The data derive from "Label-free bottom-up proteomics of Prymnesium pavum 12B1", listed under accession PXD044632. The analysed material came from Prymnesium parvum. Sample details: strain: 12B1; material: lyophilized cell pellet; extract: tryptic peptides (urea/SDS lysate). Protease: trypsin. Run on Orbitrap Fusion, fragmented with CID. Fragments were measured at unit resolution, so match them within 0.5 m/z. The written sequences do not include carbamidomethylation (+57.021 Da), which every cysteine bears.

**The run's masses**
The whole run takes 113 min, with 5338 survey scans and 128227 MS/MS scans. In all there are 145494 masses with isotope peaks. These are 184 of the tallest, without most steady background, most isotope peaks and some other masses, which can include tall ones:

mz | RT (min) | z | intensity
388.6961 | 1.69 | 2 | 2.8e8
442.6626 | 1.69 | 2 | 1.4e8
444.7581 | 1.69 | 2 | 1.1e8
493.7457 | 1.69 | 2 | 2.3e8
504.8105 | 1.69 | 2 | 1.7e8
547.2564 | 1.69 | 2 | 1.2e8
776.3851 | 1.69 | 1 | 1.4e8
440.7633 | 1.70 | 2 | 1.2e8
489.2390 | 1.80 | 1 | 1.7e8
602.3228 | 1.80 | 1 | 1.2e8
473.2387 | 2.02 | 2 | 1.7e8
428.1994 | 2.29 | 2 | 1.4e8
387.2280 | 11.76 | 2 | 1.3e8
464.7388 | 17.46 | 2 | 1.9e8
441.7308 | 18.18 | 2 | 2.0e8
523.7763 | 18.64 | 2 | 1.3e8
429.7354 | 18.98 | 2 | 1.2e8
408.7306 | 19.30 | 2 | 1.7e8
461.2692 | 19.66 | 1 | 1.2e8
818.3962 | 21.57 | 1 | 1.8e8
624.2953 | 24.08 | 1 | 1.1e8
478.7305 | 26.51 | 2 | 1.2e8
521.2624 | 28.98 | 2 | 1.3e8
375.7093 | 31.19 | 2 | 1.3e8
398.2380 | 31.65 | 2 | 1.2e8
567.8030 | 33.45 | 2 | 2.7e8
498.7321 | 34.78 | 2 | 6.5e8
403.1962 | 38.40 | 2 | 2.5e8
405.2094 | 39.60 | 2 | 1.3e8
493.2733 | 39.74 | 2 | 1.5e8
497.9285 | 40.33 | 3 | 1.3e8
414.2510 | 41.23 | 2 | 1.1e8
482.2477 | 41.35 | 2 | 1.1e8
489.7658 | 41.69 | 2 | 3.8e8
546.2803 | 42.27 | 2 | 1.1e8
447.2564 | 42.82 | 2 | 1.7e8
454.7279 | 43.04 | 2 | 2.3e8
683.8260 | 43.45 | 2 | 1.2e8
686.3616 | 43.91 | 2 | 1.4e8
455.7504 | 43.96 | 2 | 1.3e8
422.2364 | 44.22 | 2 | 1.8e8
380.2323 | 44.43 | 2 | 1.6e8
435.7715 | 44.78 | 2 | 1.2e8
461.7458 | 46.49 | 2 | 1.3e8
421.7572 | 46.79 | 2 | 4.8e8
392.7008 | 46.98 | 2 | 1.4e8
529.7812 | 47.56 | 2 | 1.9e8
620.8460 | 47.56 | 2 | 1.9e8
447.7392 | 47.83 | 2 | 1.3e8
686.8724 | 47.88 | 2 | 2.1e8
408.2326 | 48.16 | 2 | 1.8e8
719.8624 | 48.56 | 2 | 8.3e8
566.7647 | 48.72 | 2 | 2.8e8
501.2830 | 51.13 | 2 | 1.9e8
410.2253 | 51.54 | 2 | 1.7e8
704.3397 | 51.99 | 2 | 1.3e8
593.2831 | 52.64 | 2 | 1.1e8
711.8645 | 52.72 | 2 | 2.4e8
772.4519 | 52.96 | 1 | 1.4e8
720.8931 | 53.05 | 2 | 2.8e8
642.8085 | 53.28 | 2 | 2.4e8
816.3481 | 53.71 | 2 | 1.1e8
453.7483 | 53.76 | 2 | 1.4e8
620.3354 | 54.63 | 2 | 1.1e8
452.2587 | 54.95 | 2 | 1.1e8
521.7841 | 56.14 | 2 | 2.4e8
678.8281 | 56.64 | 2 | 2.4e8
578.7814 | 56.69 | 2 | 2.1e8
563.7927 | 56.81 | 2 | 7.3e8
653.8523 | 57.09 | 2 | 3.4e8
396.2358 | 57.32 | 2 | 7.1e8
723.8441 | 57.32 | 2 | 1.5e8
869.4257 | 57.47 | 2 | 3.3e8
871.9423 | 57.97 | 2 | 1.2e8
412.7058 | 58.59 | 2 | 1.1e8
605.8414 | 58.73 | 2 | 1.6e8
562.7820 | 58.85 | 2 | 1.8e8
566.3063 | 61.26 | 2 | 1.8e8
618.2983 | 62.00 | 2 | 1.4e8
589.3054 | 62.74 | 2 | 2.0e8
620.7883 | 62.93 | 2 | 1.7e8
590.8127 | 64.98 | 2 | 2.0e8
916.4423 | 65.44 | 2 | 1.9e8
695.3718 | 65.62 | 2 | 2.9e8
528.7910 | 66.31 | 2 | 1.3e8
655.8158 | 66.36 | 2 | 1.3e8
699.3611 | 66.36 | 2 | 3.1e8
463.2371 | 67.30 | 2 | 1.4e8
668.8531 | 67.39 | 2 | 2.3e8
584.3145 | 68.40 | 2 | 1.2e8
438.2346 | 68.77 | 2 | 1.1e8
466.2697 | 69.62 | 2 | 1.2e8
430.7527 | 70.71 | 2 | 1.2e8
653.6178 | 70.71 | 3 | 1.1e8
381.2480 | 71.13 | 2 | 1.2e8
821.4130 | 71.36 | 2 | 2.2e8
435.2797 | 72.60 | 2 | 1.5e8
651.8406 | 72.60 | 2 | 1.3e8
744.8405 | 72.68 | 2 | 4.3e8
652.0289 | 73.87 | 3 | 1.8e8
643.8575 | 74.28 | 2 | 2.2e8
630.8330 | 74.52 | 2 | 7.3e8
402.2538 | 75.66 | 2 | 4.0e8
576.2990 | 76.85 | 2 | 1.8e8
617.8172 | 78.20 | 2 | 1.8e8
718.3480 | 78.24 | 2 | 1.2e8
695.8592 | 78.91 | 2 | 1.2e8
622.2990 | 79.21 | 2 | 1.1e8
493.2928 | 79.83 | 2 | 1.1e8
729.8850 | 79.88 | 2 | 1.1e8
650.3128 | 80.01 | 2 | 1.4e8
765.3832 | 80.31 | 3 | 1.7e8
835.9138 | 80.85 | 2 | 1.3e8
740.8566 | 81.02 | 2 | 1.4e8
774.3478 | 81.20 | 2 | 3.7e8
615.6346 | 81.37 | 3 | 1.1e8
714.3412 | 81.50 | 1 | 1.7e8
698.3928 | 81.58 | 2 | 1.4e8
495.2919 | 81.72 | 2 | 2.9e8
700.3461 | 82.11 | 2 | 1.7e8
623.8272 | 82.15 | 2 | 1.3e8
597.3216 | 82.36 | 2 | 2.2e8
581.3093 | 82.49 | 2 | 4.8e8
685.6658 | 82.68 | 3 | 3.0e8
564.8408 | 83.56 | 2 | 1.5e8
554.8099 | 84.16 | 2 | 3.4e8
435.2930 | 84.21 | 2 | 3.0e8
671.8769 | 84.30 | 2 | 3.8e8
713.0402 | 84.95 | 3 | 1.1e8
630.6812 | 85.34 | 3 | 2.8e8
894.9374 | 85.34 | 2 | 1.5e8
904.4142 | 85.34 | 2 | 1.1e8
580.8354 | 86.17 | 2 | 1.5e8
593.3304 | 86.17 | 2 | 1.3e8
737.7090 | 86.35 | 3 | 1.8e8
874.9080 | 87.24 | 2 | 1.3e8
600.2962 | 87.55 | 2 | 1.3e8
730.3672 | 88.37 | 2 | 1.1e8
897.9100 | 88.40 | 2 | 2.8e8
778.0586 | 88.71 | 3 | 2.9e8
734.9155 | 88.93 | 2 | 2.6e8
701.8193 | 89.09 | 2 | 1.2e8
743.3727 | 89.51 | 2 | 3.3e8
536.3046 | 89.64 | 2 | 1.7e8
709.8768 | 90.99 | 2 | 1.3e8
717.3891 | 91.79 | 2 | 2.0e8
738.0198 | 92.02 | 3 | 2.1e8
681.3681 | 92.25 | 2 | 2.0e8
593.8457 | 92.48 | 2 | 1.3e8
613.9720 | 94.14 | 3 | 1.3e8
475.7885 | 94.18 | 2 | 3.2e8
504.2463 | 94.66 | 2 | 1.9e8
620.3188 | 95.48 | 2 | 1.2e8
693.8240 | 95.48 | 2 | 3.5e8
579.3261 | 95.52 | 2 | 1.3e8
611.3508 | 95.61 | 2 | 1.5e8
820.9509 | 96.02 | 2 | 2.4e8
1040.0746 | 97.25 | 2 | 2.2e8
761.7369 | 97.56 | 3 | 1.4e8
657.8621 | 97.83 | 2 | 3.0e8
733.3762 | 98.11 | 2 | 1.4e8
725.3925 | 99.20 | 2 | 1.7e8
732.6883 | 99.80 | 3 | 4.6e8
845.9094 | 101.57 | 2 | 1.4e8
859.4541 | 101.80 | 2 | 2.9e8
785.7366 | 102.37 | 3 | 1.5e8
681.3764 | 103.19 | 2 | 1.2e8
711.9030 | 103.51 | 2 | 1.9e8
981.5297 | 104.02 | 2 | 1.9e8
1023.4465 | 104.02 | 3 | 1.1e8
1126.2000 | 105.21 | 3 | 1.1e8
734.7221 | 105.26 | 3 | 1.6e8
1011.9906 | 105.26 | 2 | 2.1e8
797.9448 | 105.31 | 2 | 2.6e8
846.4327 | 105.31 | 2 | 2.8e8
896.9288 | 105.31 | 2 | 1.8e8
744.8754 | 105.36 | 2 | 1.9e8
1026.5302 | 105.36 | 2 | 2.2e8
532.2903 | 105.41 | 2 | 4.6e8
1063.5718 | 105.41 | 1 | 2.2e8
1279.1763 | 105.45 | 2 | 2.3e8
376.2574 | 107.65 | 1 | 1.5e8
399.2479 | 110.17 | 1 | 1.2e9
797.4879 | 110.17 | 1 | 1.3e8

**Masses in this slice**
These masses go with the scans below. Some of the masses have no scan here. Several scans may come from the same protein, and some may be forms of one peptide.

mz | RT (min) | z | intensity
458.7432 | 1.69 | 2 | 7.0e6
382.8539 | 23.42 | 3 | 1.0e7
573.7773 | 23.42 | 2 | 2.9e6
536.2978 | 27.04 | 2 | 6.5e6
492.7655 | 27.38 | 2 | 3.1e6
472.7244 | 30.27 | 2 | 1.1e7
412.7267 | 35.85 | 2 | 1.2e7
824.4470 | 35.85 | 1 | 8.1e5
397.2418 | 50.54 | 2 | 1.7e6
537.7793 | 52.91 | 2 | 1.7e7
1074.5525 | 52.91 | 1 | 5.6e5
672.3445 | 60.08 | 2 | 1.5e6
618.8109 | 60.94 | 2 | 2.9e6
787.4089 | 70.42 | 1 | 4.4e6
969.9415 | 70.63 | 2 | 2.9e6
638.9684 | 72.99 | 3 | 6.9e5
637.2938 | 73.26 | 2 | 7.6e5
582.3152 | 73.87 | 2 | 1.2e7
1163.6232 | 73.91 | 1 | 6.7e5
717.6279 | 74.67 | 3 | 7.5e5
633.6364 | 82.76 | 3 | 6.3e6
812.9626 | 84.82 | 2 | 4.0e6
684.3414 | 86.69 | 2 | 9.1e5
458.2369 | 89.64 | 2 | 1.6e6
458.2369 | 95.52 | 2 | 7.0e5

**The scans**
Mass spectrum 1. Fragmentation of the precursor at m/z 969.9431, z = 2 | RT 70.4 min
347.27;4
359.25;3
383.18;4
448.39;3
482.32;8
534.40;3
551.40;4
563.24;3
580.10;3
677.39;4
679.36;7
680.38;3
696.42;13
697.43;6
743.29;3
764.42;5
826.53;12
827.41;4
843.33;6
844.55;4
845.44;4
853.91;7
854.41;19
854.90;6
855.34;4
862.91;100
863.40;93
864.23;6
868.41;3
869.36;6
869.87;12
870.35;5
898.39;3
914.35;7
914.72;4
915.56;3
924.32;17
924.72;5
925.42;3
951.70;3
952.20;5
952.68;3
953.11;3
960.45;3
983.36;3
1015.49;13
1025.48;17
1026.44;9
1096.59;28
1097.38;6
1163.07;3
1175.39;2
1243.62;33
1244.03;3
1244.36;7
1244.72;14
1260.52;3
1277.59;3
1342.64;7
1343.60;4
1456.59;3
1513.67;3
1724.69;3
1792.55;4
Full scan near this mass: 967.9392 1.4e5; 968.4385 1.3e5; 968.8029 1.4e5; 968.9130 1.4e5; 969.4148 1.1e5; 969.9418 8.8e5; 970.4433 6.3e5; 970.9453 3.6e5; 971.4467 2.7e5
Matched peaks:
347.27 → y3
448.39 → y4
563.24 → y5
580.10 → b6-NH3
677.39 → y6
679.36 → b7-NH3
680.38 → b7-NH3 M+1
696.42 → b7
697.43 → b7 M+1
764.42 → y7
826.53 → b8-NH3
827.41 → b8-NH3 M+1
843.33 → b8
862.91 → y16^2
914.35 → b9
924.32 → y8
1015.49 → b10
1025.48 → y9
1026.44 → y9 M+1
1096.59 → y10
1175.39 → b11
1243.62 → y11
1342.64 → y12
1343.60 → y12 M+1
1456.59 → y13
1513.67 → y14
1724.69 → y16
Leading candidate: DVPNGNVFATCSNDTTVK, 99%
Protein: Coronin (AB1Y20_001373, A0AB34KBU8)

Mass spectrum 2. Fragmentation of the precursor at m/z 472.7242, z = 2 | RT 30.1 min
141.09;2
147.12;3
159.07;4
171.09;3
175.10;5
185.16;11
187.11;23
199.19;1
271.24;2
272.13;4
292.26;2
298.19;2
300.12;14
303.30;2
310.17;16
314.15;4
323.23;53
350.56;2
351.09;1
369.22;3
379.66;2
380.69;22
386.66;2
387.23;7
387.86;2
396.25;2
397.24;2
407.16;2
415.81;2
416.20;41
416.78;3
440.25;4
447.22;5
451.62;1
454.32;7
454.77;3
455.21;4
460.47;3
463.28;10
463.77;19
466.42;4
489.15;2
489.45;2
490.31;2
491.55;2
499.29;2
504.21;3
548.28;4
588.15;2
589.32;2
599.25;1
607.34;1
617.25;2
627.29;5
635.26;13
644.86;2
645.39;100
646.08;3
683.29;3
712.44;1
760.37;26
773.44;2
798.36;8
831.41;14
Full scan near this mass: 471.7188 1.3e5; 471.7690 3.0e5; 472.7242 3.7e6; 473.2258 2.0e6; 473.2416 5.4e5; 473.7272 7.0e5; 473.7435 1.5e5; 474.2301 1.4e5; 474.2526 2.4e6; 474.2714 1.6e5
Matched peaks:
147.12 → y1
185.16 → b2
272.13 → a3
300.12 → b3
310.17 → y2
323.23 → y5^2
369.22 → a4
380.69 → y6^2
397.24 → b4
416.20 → y7^2
447.22 → y3
463.77 → precursor-H2O^2
548.28 → y4
617.25 → b6-H2O
627.29 → y5-H2O
635.26 → b6
645.39 → y5
760.37 → y6
798.36 → b7
831.41 → y7
Leading candidate: (ac)-AADPTHYK, 99%
Protein: Coronin (AB1Y20_001373, A0AB34KBU8)

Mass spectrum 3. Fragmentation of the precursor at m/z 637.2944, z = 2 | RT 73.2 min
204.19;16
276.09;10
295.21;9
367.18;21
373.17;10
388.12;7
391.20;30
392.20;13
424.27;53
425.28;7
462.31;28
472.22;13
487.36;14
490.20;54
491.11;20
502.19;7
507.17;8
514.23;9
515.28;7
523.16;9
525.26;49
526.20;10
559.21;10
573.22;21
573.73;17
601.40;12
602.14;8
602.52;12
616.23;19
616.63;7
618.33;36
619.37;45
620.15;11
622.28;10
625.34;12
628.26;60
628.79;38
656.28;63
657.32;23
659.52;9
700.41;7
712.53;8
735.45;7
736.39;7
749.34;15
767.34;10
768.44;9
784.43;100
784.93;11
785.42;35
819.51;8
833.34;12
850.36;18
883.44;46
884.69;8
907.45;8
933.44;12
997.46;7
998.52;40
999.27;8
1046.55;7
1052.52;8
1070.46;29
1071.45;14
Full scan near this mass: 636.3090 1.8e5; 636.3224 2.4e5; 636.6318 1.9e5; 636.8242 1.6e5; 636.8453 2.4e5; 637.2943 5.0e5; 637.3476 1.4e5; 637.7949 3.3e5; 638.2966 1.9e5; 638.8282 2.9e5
Matched peaks:
204.19 → y2
276.09 → b3
367.18 → y3
373.17 → b4-H2O
391.20 → b4
424.27 → y4
425.28 → y4 M+1
462.31 → a5
472.22 → b5-H2O
490.20 → b5
491.11 → b5 M+1
507.17 → y5-H2O
525.26 → y5
526.20 → y5 M+1
573.22 → y10^2
618.33 → b6
628.26 → precursor-H2O^2
656.28 → y6
657.32 → y6 M+1
749.34 → b7
767.34 → y7-NH3
784.43 → y7
833.34 → b8-NH3
850.36 → b8
883.44 → y8
907.45 → b9
998.52 → y9
1052.52 → b10-H2O
1070.46 → b10
1071.45 → b10 M+1
Leading candidate: AGFDVQMTGYGK, 99%
Protein: Peptidase M20 dimerisation domain-containing protein (AB1Y20_004165, A0AB34J9Q2)

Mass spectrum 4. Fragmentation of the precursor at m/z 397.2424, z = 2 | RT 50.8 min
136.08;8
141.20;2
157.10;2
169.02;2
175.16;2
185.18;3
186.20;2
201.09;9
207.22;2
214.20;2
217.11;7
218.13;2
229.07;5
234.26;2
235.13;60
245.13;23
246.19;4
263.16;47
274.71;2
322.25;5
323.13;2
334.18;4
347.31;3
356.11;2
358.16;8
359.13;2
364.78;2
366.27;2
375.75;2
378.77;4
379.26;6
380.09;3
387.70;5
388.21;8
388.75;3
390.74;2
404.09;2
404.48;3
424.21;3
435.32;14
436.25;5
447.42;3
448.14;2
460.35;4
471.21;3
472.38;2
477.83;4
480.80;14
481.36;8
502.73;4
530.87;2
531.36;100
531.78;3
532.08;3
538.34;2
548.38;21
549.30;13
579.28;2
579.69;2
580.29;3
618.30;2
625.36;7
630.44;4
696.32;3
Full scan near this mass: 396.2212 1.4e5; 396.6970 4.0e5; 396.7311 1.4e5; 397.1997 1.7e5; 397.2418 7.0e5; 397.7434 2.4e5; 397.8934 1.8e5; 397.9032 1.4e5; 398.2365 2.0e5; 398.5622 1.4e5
Matched peaks:
217.11 → y2-NH3
235.13 → a2
245.13 → b2-H2O
263.16 → b2
334.18 → b3
347.31 → y3
388.21 → precursor-H2O^2
447.42 → b4
460.35 → y4
531.36 → y5
630.44 → y6
Leading candidate: YVALLSK, 98%
Protein: Peptidase M20 dimerisation domain-containing protein (AB1Y20_004165, A0AB34J9Q2)

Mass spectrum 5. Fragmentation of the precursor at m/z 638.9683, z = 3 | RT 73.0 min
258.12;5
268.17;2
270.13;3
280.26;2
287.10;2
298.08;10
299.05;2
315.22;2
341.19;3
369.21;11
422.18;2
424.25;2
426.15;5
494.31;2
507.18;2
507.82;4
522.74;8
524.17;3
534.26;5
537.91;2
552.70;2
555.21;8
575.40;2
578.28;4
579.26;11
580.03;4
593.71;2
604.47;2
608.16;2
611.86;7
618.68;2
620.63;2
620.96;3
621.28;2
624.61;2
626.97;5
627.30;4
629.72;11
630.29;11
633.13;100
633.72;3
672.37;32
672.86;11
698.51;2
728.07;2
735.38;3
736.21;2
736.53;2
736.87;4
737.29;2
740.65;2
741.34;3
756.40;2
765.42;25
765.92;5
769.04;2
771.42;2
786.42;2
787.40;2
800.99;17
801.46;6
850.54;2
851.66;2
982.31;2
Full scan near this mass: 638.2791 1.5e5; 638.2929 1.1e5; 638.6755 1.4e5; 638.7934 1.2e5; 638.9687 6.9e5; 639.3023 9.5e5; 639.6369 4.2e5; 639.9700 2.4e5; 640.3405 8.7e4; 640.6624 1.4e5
Matched peaks:
298.08 → b2-NH3
315.22 → b2
369.21 → b3-NH3
522.74 → y10^2
555.21 → b5-NH3
579.26 → y11^2
633.13 → precursor-H2O^3
672.37 → y13^2
735.38 → y7
736.87 → y14^2
765.42 → y15^2
800.99 → y16^2
850.54 → y8
Leading candidate: QWAGEGELGHDGM(ox)IASLK, 99%
Protein: Coronin (AB1Y20_001373, A0AB34KBU8)

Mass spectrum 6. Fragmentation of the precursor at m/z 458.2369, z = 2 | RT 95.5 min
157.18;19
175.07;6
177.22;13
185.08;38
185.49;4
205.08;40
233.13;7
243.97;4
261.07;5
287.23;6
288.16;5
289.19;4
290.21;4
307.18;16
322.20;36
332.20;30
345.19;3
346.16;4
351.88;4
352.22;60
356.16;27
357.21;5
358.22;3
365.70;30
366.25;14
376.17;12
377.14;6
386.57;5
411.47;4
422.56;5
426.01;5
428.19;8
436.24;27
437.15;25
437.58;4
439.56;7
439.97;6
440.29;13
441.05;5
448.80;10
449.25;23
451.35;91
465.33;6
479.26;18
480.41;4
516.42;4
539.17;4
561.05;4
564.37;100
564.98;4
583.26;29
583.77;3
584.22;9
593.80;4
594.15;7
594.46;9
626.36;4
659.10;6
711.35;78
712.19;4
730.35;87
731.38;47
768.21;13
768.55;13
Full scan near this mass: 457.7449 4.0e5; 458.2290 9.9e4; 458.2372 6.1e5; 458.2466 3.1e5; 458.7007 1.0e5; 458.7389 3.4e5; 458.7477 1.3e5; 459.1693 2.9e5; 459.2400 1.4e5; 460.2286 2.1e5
Matched peaks:
157.18 → y1-H2O
175.07 → y1
177.22 → a2
205.08 → b2
322.20 → y2
352.22 → b3
356.16 → y5^2
449.25 → precursor-H2O^2
451.35 → y3
465.33 → b4
564.37 → y4
594.46 → b5
711.35 → y5
712.19 → y5 M+1
768.21 → y6
Leading candidate: FGFIEFR, 99%
Protein: RRM domain-containing protein (AB1Y20_020629, A0AB34JXX6)

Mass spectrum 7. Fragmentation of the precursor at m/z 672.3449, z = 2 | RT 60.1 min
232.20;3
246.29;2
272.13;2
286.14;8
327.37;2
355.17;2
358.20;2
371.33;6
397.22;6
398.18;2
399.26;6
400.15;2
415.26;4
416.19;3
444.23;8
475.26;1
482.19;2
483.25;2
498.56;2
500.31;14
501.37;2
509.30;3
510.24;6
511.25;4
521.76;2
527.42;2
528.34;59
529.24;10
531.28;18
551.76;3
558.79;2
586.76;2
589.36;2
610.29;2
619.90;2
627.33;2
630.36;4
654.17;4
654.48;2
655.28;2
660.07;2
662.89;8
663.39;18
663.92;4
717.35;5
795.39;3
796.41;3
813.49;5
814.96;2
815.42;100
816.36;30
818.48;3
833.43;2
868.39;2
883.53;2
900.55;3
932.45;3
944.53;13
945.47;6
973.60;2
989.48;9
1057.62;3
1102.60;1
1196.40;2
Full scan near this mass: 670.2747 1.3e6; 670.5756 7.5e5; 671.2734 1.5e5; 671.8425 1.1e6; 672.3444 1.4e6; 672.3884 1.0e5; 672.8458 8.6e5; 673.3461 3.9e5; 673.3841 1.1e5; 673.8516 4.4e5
Matched peaks:
232.20 → y2
355.17 → b4
444.23 → y4
509.30 → b6-NH3
531.28 → y5
551.76 → y11^2
627.33 → b7
630.36 → y6
663.39 → precursor-H2O^2
717.35 → y7
795.39 → b9-H2O
813.49 → b9
818.48 → y8
900.55 → b10
932.45 → y9
989.48 → y10
Leading candidate: AGILGNTSVSPDGR, 99%
Protein: RRM domain-containing protein (AB1Y20_020629, A0AB34JXX6)

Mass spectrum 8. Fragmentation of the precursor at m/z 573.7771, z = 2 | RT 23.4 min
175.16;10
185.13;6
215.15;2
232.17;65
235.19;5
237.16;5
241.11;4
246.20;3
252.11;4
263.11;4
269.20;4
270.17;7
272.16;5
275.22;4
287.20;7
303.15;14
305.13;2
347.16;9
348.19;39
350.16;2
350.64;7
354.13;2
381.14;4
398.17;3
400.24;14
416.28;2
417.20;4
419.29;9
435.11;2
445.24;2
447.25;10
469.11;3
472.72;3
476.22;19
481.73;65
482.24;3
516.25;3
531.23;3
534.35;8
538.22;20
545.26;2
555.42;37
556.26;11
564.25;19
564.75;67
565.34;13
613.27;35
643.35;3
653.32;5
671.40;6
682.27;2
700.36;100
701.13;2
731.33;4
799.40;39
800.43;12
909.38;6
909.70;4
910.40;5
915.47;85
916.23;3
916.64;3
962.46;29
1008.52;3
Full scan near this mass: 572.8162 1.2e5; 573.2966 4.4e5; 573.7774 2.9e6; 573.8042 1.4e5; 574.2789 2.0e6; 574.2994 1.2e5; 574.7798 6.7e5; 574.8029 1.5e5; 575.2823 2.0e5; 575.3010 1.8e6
Matched peaks:
175.16 → y1
185.13 → b2
215.15 → y2-NH3
232.17 → y2
347.16 → y3
348.19 → b3
350.64 → y6^2
400.24 → y7^2
419.29 → a4
447.25 → b4
476.22 → y4
481.73 → y8^2
516.25 → b5-H2O
534.35 → b5
538.22 → y9^2
564.75 → precursor-H2O^2
613.27 → y5
643.35 → a6
653.32 → b6-H2O
671.40 → b6
682.27 → y6-H2O
700.36 → y6
799.40 → y7
800.43 → b7
915.47 → b8
962.46 → y8
Leading candidate: ALYVSHEDGR, 99%
Protein: Coronin (AB1Y20_001373, A0AB34KBU8)

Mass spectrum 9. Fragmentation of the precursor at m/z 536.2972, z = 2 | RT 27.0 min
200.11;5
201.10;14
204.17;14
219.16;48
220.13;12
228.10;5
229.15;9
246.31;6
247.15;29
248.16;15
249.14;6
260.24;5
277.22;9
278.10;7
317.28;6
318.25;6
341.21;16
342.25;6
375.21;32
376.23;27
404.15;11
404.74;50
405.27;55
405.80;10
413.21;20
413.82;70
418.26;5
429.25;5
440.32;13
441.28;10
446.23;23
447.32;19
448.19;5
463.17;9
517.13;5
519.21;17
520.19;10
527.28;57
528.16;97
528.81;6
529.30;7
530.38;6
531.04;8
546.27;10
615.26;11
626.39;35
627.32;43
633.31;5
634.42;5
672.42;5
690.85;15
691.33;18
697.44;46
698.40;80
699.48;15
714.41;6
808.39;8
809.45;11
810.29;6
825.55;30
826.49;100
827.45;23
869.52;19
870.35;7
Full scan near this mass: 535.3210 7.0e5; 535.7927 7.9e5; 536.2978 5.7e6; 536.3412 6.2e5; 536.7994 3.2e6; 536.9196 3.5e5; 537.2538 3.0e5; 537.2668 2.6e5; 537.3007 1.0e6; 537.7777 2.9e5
Matched peaks:
204.17 → y2
219.16 → a2
229.15 → b2-H2O
247.15 → b2
341.21 → y3
375.21 → b3
413.21 → y8^2
418.26 → a4
429.25 → b4-NH3
440.32 → y4
446.23 → b4
615.26 → b6-NH3
626.39 → y6
697.44 → y7
714.41 → b7-NH3
808.39 → y8-NH3
825.55 → y8
Leading candidate: FVQAVSVHGK, 99%
Protein: Coronin (AB1Y20_001373, A0AB34KBU8)

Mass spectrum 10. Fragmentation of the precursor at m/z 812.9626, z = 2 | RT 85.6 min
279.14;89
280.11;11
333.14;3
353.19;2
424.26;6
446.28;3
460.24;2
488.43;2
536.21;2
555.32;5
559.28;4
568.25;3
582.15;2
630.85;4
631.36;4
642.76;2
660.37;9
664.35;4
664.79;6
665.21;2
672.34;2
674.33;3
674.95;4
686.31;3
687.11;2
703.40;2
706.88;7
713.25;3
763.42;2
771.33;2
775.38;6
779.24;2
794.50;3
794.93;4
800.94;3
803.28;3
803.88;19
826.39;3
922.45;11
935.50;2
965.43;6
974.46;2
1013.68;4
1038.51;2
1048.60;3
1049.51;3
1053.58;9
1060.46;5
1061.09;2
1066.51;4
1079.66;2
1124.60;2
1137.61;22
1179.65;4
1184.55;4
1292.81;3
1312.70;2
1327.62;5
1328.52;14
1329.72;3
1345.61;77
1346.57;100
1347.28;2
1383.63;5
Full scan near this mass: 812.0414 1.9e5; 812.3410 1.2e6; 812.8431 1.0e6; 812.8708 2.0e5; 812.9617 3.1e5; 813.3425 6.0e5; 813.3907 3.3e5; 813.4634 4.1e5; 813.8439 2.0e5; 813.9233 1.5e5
Matched peaks:
333.14 → y3
446.28 → y4
559.28 → y5
672.34 → y6
706.88 → y14^2
803.88 → precursor-H2O^2
826.39 → a9
935.50 → b10-H2O
1013.68 → y10
1048.60 → b11-H2O
1066.51 → b11
1124.60 → y11-NH3
1179.65 → b12
1292.81 → b13
Leading candidate: IVVGDQGGQVLIIDAK, 90%
Protein: Coronin (AB1Y20_001373, A0AB34KBU8)

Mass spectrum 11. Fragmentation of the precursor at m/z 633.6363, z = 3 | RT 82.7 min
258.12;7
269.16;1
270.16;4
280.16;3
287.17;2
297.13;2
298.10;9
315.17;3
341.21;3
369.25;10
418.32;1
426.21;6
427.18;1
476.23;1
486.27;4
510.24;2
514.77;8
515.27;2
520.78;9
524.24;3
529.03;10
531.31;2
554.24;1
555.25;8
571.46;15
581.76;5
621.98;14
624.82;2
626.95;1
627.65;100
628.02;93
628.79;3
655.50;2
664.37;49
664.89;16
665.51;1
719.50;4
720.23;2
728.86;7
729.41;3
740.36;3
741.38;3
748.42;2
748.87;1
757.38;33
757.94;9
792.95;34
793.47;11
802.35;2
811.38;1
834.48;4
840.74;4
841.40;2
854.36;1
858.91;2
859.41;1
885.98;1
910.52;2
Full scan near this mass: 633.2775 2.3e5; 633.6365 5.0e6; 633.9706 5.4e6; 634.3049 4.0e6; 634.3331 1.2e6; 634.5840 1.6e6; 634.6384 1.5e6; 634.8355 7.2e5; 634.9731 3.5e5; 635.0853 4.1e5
Relative to scan 5, this peptide measures about 16.00 Da lighter. The peaks in common include scan 5's b2. Shifted by that mass, divided by the ion's charge: scan 5's y7 to 719.50, y8 to 834.48, y10^2 to 514.77, y11^2 to 571.46, y13^2 to 664.37.
Matched peaks:
297.13 → b2-H2O
298.10 → b2-NH3
315.17 → b2
369.25 → b3-NH3
426.21 → b4-NH3
427.18 → b4-NH3 M+1
514.77 → y10^2
529.03 → y16^3
531.31 → y5
555.25 → b5-NH3
571.46 → y11^2
627.65 → precursor-H2O^3
664.37 → y13^2
719.50 → y7
728.86 → y14^2
740.36 → b7-H2O
757.38 → y15^2
792.95 → y16^2
834.48 → y8
Leading candidate: QWAGEGELGHDGMIASLK, 99%
Protein: Coronin (AB1Y20_001373, A0AB34KBU8)

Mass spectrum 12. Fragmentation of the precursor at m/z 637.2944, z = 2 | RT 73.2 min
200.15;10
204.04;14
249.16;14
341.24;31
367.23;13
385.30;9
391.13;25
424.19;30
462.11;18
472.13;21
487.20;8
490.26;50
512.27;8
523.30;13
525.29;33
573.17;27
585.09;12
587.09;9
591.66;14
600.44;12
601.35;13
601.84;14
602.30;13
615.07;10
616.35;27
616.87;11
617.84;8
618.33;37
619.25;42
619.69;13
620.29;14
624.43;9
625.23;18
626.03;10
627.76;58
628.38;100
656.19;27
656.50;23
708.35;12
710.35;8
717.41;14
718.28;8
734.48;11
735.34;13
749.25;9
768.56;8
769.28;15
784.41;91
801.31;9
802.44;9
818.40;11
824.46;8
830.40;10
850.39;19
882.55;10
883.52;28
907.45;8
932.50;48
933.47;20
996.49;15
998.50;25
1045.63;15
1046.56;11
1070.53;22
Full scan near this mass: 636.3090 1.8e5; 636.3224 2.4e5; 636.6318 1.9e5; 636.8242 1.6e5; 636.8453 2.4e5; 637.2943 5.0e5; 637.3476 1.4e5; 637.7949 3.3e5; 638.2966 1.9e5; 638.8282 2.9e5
The same precursor as scan 3 and at about the same time. The peaks in common include scan 3's y2, y3, y4, y5, y6, y7, y8 and y9.
Matched peaks:
204.04 → y2
367.23 → y3
391.13 → b4
424.19 → y4
490.26 → b5
525.29 → y5
601.84 → y11^2
618.33 → b6
628.38 → precursor-H2O^2
656.19 → y6
749.25 → b7
784.41 → y7
850.39 → b8
883.52 → y8
907.45 → b9
998.50 → y9
1070.53 → b10
Leading candidate: AGFDVQMTGYGK, 99%
Protein: Peptidase M20 dimerisation domain-containing protein (AB1Y20_004165, A0AB34J9Q2)

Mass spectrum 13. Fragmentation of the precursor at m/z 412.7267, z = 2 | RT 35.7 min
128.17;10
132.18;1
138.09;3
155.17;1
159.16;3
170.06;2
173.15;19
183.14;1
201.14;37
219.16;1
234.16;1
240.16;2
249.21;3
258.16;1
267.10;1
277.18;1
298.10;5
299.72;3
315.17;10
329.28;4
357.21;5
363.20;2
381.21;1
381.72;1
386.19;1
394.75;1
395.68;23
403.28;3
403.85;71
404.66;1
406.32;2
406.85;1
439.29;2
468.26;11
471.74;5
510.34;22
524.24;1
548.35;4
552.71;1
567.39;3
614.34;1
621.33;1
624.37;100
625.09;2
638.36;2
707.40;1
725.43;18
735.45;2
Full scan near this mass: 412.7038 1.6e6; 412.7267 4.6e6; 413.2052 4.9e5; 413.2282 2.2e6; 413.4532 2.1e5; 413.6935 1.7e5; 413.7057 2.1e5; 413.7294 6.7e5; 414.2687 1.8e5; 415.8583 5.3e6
Matched peaks:
173.15 → a2
201.14 → b2
329.28 → a4
357.21 → b4
403.85 → precursor-H2O^2
468.26 → y4
567.39 → y5
624.37 → y6
725.43 → y7
Leading candidate: VTGVSFSK, 99%
Protein: Coronin (AB1Y20_001373, A0AB34KBU8)

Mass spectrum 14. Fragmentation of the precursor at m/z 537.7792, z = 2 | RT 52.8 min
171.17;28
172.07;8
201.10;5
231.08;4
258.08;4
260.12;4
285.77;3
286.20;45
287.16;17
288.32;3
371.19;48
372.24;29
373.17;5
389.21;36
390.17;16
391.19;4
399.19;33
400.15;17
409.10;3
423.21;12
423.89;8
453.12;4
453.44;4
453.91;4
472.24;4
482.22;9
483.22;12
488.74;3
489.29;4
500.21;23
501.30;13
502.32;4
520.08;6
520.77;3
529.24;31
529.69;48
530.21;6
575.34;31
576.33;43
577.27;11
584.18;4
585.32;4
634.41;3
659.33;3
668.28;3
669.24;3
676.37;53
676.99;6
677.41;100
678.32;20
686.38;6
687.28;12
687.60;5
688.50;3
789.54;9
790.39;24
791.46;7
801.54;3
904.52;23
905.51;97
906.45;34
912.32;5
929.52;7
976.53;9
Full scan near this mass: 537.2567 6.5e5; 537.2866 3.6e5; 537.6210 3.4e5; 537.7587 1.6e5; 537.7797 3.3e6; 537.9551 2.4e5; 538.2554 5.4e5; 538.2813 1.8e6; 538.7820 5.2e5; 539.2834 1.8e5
Matched peaks:
171.17 → b2
286.20 → b3
371.19 → y3-H2O
389.21 → y3
399.19 → b4
482.22 → b5-H2O
500.21 → b5
529.24 → precursor-H2O^2
529.69 → precursor-NH3^2
575.34 → y4
659.33 → y5-NH3
668.28 → b6-H2O
676.37 → y5
686.38 → b6
789.54 → y6
904.52 → y7
Leading candidate: VADITWNQK, 99%
Protein: Coronin (AB1Y20_001373, A0AB34KBU8)

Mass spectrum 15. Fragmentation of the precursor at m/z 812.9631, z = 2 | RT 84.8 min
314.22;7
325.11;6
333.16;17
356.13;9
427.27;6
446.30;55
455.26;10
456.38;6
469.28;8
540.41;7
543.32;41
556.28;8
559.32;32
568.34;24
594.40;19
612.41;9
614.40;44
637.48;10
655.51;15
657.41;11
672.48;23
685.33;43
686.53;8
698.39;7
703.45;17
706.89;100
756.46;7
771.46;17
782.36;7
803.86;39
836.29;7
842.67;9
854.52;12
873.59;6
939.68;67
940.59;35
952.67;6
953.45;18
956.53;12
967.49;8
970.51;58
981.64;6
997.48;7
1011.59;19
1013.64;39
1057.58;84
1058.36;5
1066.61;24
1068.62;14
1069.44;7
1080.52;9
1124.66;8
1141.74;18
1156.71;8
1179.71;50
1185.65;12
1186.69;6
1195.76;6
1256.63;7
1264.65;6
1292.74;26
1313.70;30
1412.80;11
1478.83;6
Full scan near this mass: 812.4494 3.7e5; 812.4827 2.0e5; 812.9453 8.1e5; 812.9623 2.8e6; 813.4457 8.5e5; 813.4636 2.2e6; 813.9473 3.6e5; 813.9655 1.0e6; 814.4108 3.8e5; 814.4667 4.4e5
Same precursor as scan 10. Shared peaks include that scan's b12, b13, y3, y4, y5, y6, y10 and y14^2.
Matched peaks:
333.16 → y3
446.30 → y4
559.32 → y5
594.40 → b6-H2O
612.41 → b6
657.41 → y13^2
672.48 → y6
706.89 → y14^2
756.46 → y15^2
771.46 → y7
803.86 → precursor-H2O^2
836.29 → b9-H2O
854.52 → b9
953.45 → b10
956.53 → y9
1013.64 → y10
1066.61 → b11
1124.66 → y11-NH3
1141.74 → y11
1179.71 → b12
1256.63 → y12
1292.74 → b13
1313.70 → y13
1412.80 → y14
1478.83 → b15
Leading candidate: IVVGDQGGQVLIIDAK, 99%
Protein: Coronin (AB1Y20_001373, A0AB34KBU8)

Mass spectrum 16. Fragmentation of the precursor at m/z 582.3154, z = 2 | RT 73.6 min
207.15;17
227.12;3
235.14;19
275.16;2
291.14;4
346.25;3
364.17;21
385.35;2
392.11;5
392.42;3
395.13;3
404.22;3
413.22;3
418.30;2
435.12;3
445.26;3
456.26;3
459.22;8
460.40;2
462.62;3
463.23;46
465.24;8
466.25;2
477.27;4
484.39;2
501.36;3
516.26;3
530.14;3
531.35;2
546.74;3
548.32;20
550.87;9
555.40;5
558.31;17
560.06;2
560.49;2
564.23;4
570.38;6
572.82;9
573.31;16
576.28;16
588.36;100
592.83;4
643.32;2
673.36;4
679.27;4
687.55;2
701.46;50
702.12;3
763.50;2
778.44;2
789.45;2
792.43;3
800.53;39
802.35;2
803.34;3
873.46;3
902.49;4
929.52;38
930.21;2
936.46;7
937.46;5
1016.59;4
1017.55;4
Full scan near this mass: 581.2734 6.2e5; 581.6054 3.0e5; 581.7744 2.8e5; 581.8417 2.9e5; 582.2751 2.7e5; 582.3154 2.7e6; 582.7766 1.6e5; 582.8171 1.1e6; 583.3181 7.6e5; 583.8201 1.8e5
Matched peaks:
207.15 → a2
235.14 → b2
291.14 → y3
346.25 → b3-H2O
364.17 → b3
404.22 → y4
445.26 → b4-H2O
463.23 → b4
465.24 → y9^2
548.32 → a5
558.31 → b5-H2O
570.38 → y6-H2O
573.31 → precursor-H2O^2
576.28 → b5
588.36 → y6
673.36 → b6
701.46 → y7
800.53 → y8
873.46 → b8
902.49 → a9
929.52 → y9
1017.55 → b10
Leading candidate: AYEVLPSLGSK, 99%
Protein: Coronin (AB1Y20_001373, A0AB34KBU8)

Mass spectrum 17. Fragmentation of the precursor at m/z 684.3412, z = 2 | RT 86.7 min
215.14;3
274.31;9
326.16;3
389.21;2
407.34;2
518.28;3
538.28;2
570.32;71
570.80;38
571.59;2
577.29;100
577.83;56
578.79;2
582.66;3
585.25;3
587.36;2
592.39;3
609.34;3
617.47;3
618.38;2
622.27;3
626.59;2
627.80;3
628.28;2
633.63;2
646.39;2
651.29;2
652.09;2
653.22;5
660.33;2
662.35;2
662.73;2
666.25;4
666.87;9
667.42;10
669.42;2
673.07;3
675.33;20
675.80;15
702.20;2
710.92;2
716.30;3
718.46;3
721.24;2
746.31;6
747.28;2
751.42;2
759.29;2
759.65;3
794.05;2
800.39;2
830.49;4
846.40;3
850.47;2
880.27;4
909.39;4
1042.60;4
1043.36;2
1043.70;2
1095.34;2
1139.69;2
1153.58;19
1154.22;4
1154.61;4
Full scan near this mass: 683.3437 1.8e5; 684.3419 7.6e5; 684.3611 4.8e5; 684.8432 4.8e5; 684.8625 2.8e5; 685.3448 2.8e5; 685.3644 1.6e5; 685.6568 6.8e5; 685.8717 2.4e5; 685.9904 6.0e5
Matched peaks:
215.14 → b2
274.31 → y2
389.21 → y3
518.28 → y4
577.29 → y9^2
617.47 → y5
622.27 → b5
627.80 → y10^2
675.33 → precursor-H2O^2
746.31 → y6
747.28 → y6 M+1
751.42 → b6
850.47 → b7
909.39 → y7
1153.58 → y9
Leading candidate: LTPFYEVEDVR, 99%
Protein: Peptidase M20 dimerisation domain-containing protein (AB1Y20_004165, A0AB34J9Q2)

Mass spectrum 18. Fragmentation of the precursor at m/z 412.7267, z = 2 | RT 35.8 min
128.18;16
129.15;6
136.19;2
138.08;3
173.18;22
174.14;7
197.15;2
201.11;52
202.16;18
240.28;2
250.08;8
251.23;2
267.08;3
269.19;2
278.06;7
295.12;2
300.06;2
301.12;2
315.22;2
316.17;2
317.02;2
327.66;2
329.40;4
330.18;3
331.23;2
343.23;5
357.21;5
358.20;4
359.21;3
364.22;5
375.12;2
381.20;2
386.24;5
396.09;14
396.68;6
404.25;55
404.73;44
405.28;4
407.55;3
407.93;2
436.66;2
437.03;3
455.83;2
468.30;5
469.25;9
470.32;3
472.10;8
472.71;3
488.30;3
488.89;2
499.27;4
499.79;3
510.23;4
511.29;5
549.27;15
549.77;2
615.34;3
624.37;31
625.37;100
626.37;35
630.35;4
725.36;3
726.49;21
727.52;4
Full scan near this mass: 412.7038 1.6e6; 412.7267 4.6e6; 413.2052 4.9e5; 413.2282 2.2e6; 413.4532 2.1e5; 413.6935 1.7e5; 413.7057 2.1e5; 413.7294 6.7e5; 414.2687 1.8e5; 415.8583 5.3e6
Same precursor as scan 13 and at about the same time. Recurring here: scan 13's b2, b4, y4, y6 and y7.
Matched peaks:
173.18 → a2
201.11 → b2
240.28 → b3-H2O
357.21 → b4
364.22 → y3-NH3
381.20 → y3
468.30 → y4
549.27 → y5-H2O
624.37 → y6
725.36 → y7
Leading candidate: VTGVSFSK, 90%
Protein: Coronin (AB1Y20_001373, A0AB34KBU8)

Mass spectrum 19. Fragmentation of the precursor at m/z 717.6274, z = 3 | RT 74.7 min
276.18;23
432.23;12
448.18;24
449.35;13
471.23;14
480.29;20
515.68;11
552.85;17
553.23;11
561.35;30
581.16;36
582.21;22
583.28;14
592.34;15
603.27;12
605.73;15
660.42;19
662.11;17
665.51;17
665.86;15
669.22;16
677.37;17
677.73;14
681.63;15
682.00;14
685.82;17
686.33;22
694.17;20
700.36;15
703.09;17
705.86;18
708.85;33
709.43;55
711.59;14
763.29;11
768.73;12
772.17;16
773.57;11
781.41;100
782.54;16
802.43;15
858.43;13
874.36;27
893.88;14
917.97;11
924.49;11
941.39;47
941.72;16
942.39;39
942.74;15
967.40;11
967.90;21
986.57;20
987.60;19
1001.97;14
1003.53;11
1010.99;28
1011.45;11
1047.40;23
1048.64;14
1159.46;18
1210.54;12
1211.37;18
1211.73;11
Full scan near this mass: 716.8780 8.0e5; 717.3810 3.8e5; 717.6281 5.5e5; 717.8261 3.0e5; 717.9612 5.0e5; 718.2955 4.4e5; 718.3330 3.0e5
Matched peaks:
471.23 → y8^2
480.29 → y4
552.85 → y9^2
581.16 → y5
605.73 → b10^2
685.82 → b11^2
694.17 → y6
781.41 → y7
782.54 → y7 M+1
893.88 → b15^2
941.39 → y8
1047.40 → b9
1210.54 → b10
Leading candidate: MSVYHADNEYCSLTDMSK, 99%
Protein: Peptidase M20 dimerisation domain-containing protein (AB1Y20_004165, A0AB34J9Q2)

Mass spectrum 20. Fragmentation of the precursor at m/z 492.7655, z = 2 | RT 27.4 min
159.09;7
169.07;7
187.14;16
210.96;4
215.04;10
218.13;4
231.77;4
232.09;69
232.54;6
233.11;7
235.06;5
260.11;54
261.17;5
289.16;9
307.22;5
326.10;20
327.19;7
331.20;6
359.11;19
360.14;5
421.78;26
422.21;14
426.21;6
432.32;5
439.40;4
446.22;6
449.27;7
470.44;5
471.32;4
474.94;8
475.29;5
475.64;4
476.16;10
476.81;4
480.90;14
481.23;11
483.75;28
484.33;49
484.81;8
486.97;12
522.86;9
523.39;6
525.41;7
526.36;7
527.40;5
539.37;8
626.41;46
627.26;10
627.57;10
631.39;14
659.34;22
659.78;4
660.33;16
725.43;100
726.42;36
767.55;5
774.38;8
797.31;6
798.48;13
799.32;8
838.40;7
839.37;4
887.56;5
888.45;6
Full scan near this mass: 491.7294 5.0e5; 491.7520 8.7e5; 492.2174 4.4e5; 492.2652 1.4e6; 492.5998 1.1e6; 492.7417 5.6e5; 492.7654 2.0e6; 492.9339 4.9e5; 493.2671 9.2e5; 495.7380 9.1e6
Matched peaks:
218.13 → y2
232.09 → a2
260.11 → b2
289.16 → y3
331.20 → a3
359.11 → b3
360.14 → b3 M+1
426.21 → y4
446.22 → b4
483.75 → precursor-H2O^2
539.37 → y5
626.41 → y6
627.26 → y6 M+1
725.43 → y7
726.42 → y7 M+1
838.40 → b8
839.37 → b8 M+1
Leading candidate: CVVSLHAAK, 99%
Protein: Coronin (AB1Y20_001373, A0AB34KBU8)

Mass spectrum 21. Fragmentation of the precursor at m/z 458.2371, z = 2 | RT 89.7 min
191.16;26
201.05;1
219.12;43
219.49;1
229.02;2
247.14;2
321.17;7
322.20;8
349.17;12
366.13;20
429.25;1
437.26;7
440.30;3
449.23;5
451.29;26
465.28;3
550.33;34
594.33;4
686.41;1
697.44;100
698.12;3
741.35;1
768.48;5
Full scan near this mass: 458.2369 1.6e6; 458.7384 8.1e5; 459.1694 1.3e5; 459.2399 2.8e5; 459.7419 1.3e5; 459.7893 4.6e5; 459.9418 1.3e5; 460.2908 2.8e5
Matched peaks:
191.16 → a2
219.12 → b2
322.20 → y2
349.17 → y5^2 or b3-NH3
366.13 → b3
437.26 → a4
449.23 → precursor-H2O^2
451.29 → y3
465.28 → b4
550.33 → y4
594.33 → b5
697.44 → y5
741.35 → b6
768.48 → y6
Leading candidate: FAFVEFR, 99%
Protein: RRM domain-containing protein (AB1Y20_020629, A0AB34JXX6)

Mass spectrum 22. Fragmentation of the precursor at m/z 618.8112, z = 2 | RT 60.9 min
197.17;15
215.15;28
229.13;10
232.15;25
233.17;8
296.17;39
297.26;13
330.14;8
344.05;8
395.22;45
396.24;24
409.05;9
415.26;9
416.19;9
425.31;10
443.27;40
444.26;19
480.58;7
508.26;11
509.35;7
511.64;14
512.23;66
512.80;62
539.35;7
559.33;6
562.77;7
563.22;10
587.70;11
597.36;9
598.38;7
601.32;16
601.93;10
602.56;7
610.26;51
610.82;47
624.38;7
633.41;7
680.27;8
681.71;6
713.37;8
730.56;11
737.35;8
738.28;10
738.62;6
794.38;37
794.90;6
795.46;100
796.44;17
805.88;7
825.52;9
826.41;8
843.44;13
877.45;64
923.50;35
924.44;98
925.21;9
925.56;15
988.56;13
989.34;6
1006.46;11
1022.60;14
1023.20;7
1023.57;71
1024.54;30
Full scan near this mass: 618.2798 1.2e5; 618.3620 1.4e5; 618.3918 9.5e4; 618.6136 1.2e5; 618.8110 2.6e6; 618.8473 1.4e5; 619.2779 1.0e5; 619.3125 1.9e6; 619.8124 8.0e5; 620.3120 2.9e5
Matched peaks:
197.17 → b2-H2O
215.15 → b2
232.15 → y2
296.17 → b3-H2O
395.22 → y3
415.26 → a4
425.31 → b4-H2O
443.27 → b4
508.26 → y4
512.23 → y9^2
597.36 → b6-H2O
737.35 → y6
794.38 → y7
923.50 → y8
988.56 → b9-NH3
1022.60 → y9
Leading candidate: LTVEGDNLYGR, 99%
Protein: Peptidase M20 dimerisation domain-containing protein (AB1Y20_004165, A0AB34J9Q2)

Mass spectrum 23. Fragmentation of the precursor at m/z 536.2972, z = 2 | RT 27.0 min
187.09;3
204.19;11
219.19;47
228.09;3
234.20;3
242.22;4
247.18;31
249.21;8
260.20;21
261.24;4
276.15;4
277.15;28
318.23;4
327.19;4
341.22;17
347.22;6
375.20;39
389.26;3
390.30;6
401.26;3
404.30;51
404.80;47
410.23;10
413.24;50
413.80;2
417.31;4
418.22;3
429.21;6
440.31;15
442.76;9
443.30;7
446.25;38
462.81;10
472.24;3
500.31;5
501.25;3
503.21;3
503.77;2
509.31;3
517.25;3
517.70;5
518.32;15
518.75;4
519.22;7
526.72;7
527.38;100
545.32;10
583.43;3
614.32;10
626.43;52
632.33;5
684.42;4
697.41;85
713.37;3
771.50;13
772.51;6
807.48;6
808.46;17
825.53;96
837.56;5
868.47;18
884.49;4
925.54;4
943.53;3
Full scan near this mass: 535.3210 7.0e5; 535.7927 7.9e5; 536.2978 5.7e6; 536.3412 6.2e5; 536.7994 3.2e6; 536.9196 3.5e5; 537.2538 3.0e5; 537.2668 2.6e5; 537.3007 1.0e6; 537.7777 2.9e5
The same precursor as scan 9 and at about the same time. The peaks in common include that scan's b4, y2, y3, y4, y6, y7, y8 and y8^2.
Matched peaks:
187.09 → y2-NH3
204.19 → y2
219.19 → a2
247.18 → b2
341.22 → y3
347.22 → a3
375.20 → b3
413.24 → y8^2
429.21 → b4-NH3
440.31 → y4
446.25 → b4
462.81 → y9^2
509.31 → y5-H2O
545.32 → b5
614.32 → b6-H2O
626.43 → y6
632.33 → b6
697.41 → y7
713.37 → b7-H2O
807.48 → y8-H2O
808.46 → y8-NH3
825.53 → y8
868.47 → b8
925.54 → b9
Leading candidate: FVQAVSVHGK, 99%
Protein: Coronin (AB1Y20_001373, A0AB34KBU8)

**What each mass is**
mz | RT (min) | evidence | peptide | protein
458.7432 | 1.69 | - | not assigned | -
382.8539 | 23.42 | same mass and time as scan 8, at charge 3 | ALYVSHEDGR | Coronin (A0AB34KBU8)
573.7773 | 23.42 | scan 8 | ALYVSHEDGR | Coronin (A0AB34KBU8)
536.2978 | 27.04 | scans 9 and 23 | FVQAVSVHGK | Coronin (A0AB34KBU8)
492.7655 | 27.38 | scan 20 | CVVSLHAAK | Coronin (A0AB34KBU8)
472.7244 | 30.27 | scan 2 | (ac)-AADPTHYK | Coronin (A0AB34KBU8)
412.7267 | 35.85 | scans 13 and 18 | VTGVSFSK | Coronin (A0AB34KBU8)
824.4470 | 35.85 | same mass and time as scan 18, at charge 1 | VTGVSFSK | Coronin (A0AB34KBU8)
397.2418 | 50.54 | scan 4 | YVALLSK | Peptidase M20 dimerisation domain-containing protein (A0AB34J9Q2)
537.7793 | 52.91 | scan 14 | VADITWNQK | Coronin (A0AB34KBU8)
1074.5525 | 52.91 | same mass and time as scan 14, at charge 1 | VADITWNQK | Coronin (A0AB34KBU8)
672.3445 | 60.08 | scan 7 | AGILGNTSVSPDGR | RRM domain-containing protein (A0AB34JXX6)
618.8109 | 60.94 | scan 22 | LTVEGDNLYGR | Peptidase M20 dimerisation domain-containing protein (A0AB34J9Q2)
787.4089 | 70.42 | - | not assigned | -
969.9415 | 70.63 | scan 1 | DVPNGNVFATCSNDTTVK | Coronin (A0AB34KBU8)
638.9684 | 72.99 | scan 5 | QWAGEGELGHDGM(ox)IASLK | Coronin (A0AB34KBU8)
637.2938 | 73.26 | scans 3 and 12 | AGFDVQMTGYGK | Peptidase M20 dimerisation domain-containing protein (A0AB34J9Q2)
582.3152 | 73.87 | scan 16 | AYEVLPSLGSK | Coronin (A0AB34KBU8)
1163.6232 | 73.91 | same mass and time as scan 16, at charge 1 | AYEVLPSLGSK | Coronin (A0AB34KBU8)
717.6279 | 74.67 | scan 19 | MSVYHADNEYCSLTDMSK | Peptidase M20 dimerisation domain-containing protein (A0AB34J9Q2)
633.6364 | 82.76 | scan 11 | QWAGEGELGHDGMIASLK | Coronin (A0AB34KBU8)
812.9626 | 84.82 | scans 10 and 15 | IVVGDQGGQVLIIDAK | Coronin (A0AB34KBU8)
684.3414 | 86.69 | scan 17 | LTPFYEVEDVR | Peptidase M20 dimerisation domain-containing protein (A0AB34J9Q2)
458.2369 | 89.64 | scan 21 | FAFVEFR | RRM domain-containing protein (A0AB34JXX6)
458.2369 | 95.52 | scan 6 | FGFIEFR | RRM domain-containing protein (A0AB34JXX6)

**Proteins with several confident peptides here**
- Scans 1, 2, 5, 8, 9, 10, 11, 13, 14, 15, 16, 18, 20 and 23: 10 peptides of Coronin (AB1Y20_001373, A0AB34KBU8). These scans cover residues 2-9, 15-34, 75-90, 106-115, 147-164, 211-228, 238-246, 293-300 and 304-313 of its 384 residues.
- Scans 3, 4, 12, 17, 19 and 22: 5 peptides of Peptidase M20 dimerisation domain-containing protein (AB1Y20_004165, A0AB34J9Q2). These scans cover residues 11-17, 111-121, 289-299 and 387-416 of its 431 residues.
- Scans 6, 7 and 21: 3 peptides of RRM domain-containing protein (AB1Y20_020629, A0AB34JXX6). These scans cover residues 276-282, 462-468 and 511-524 of its 681 residues.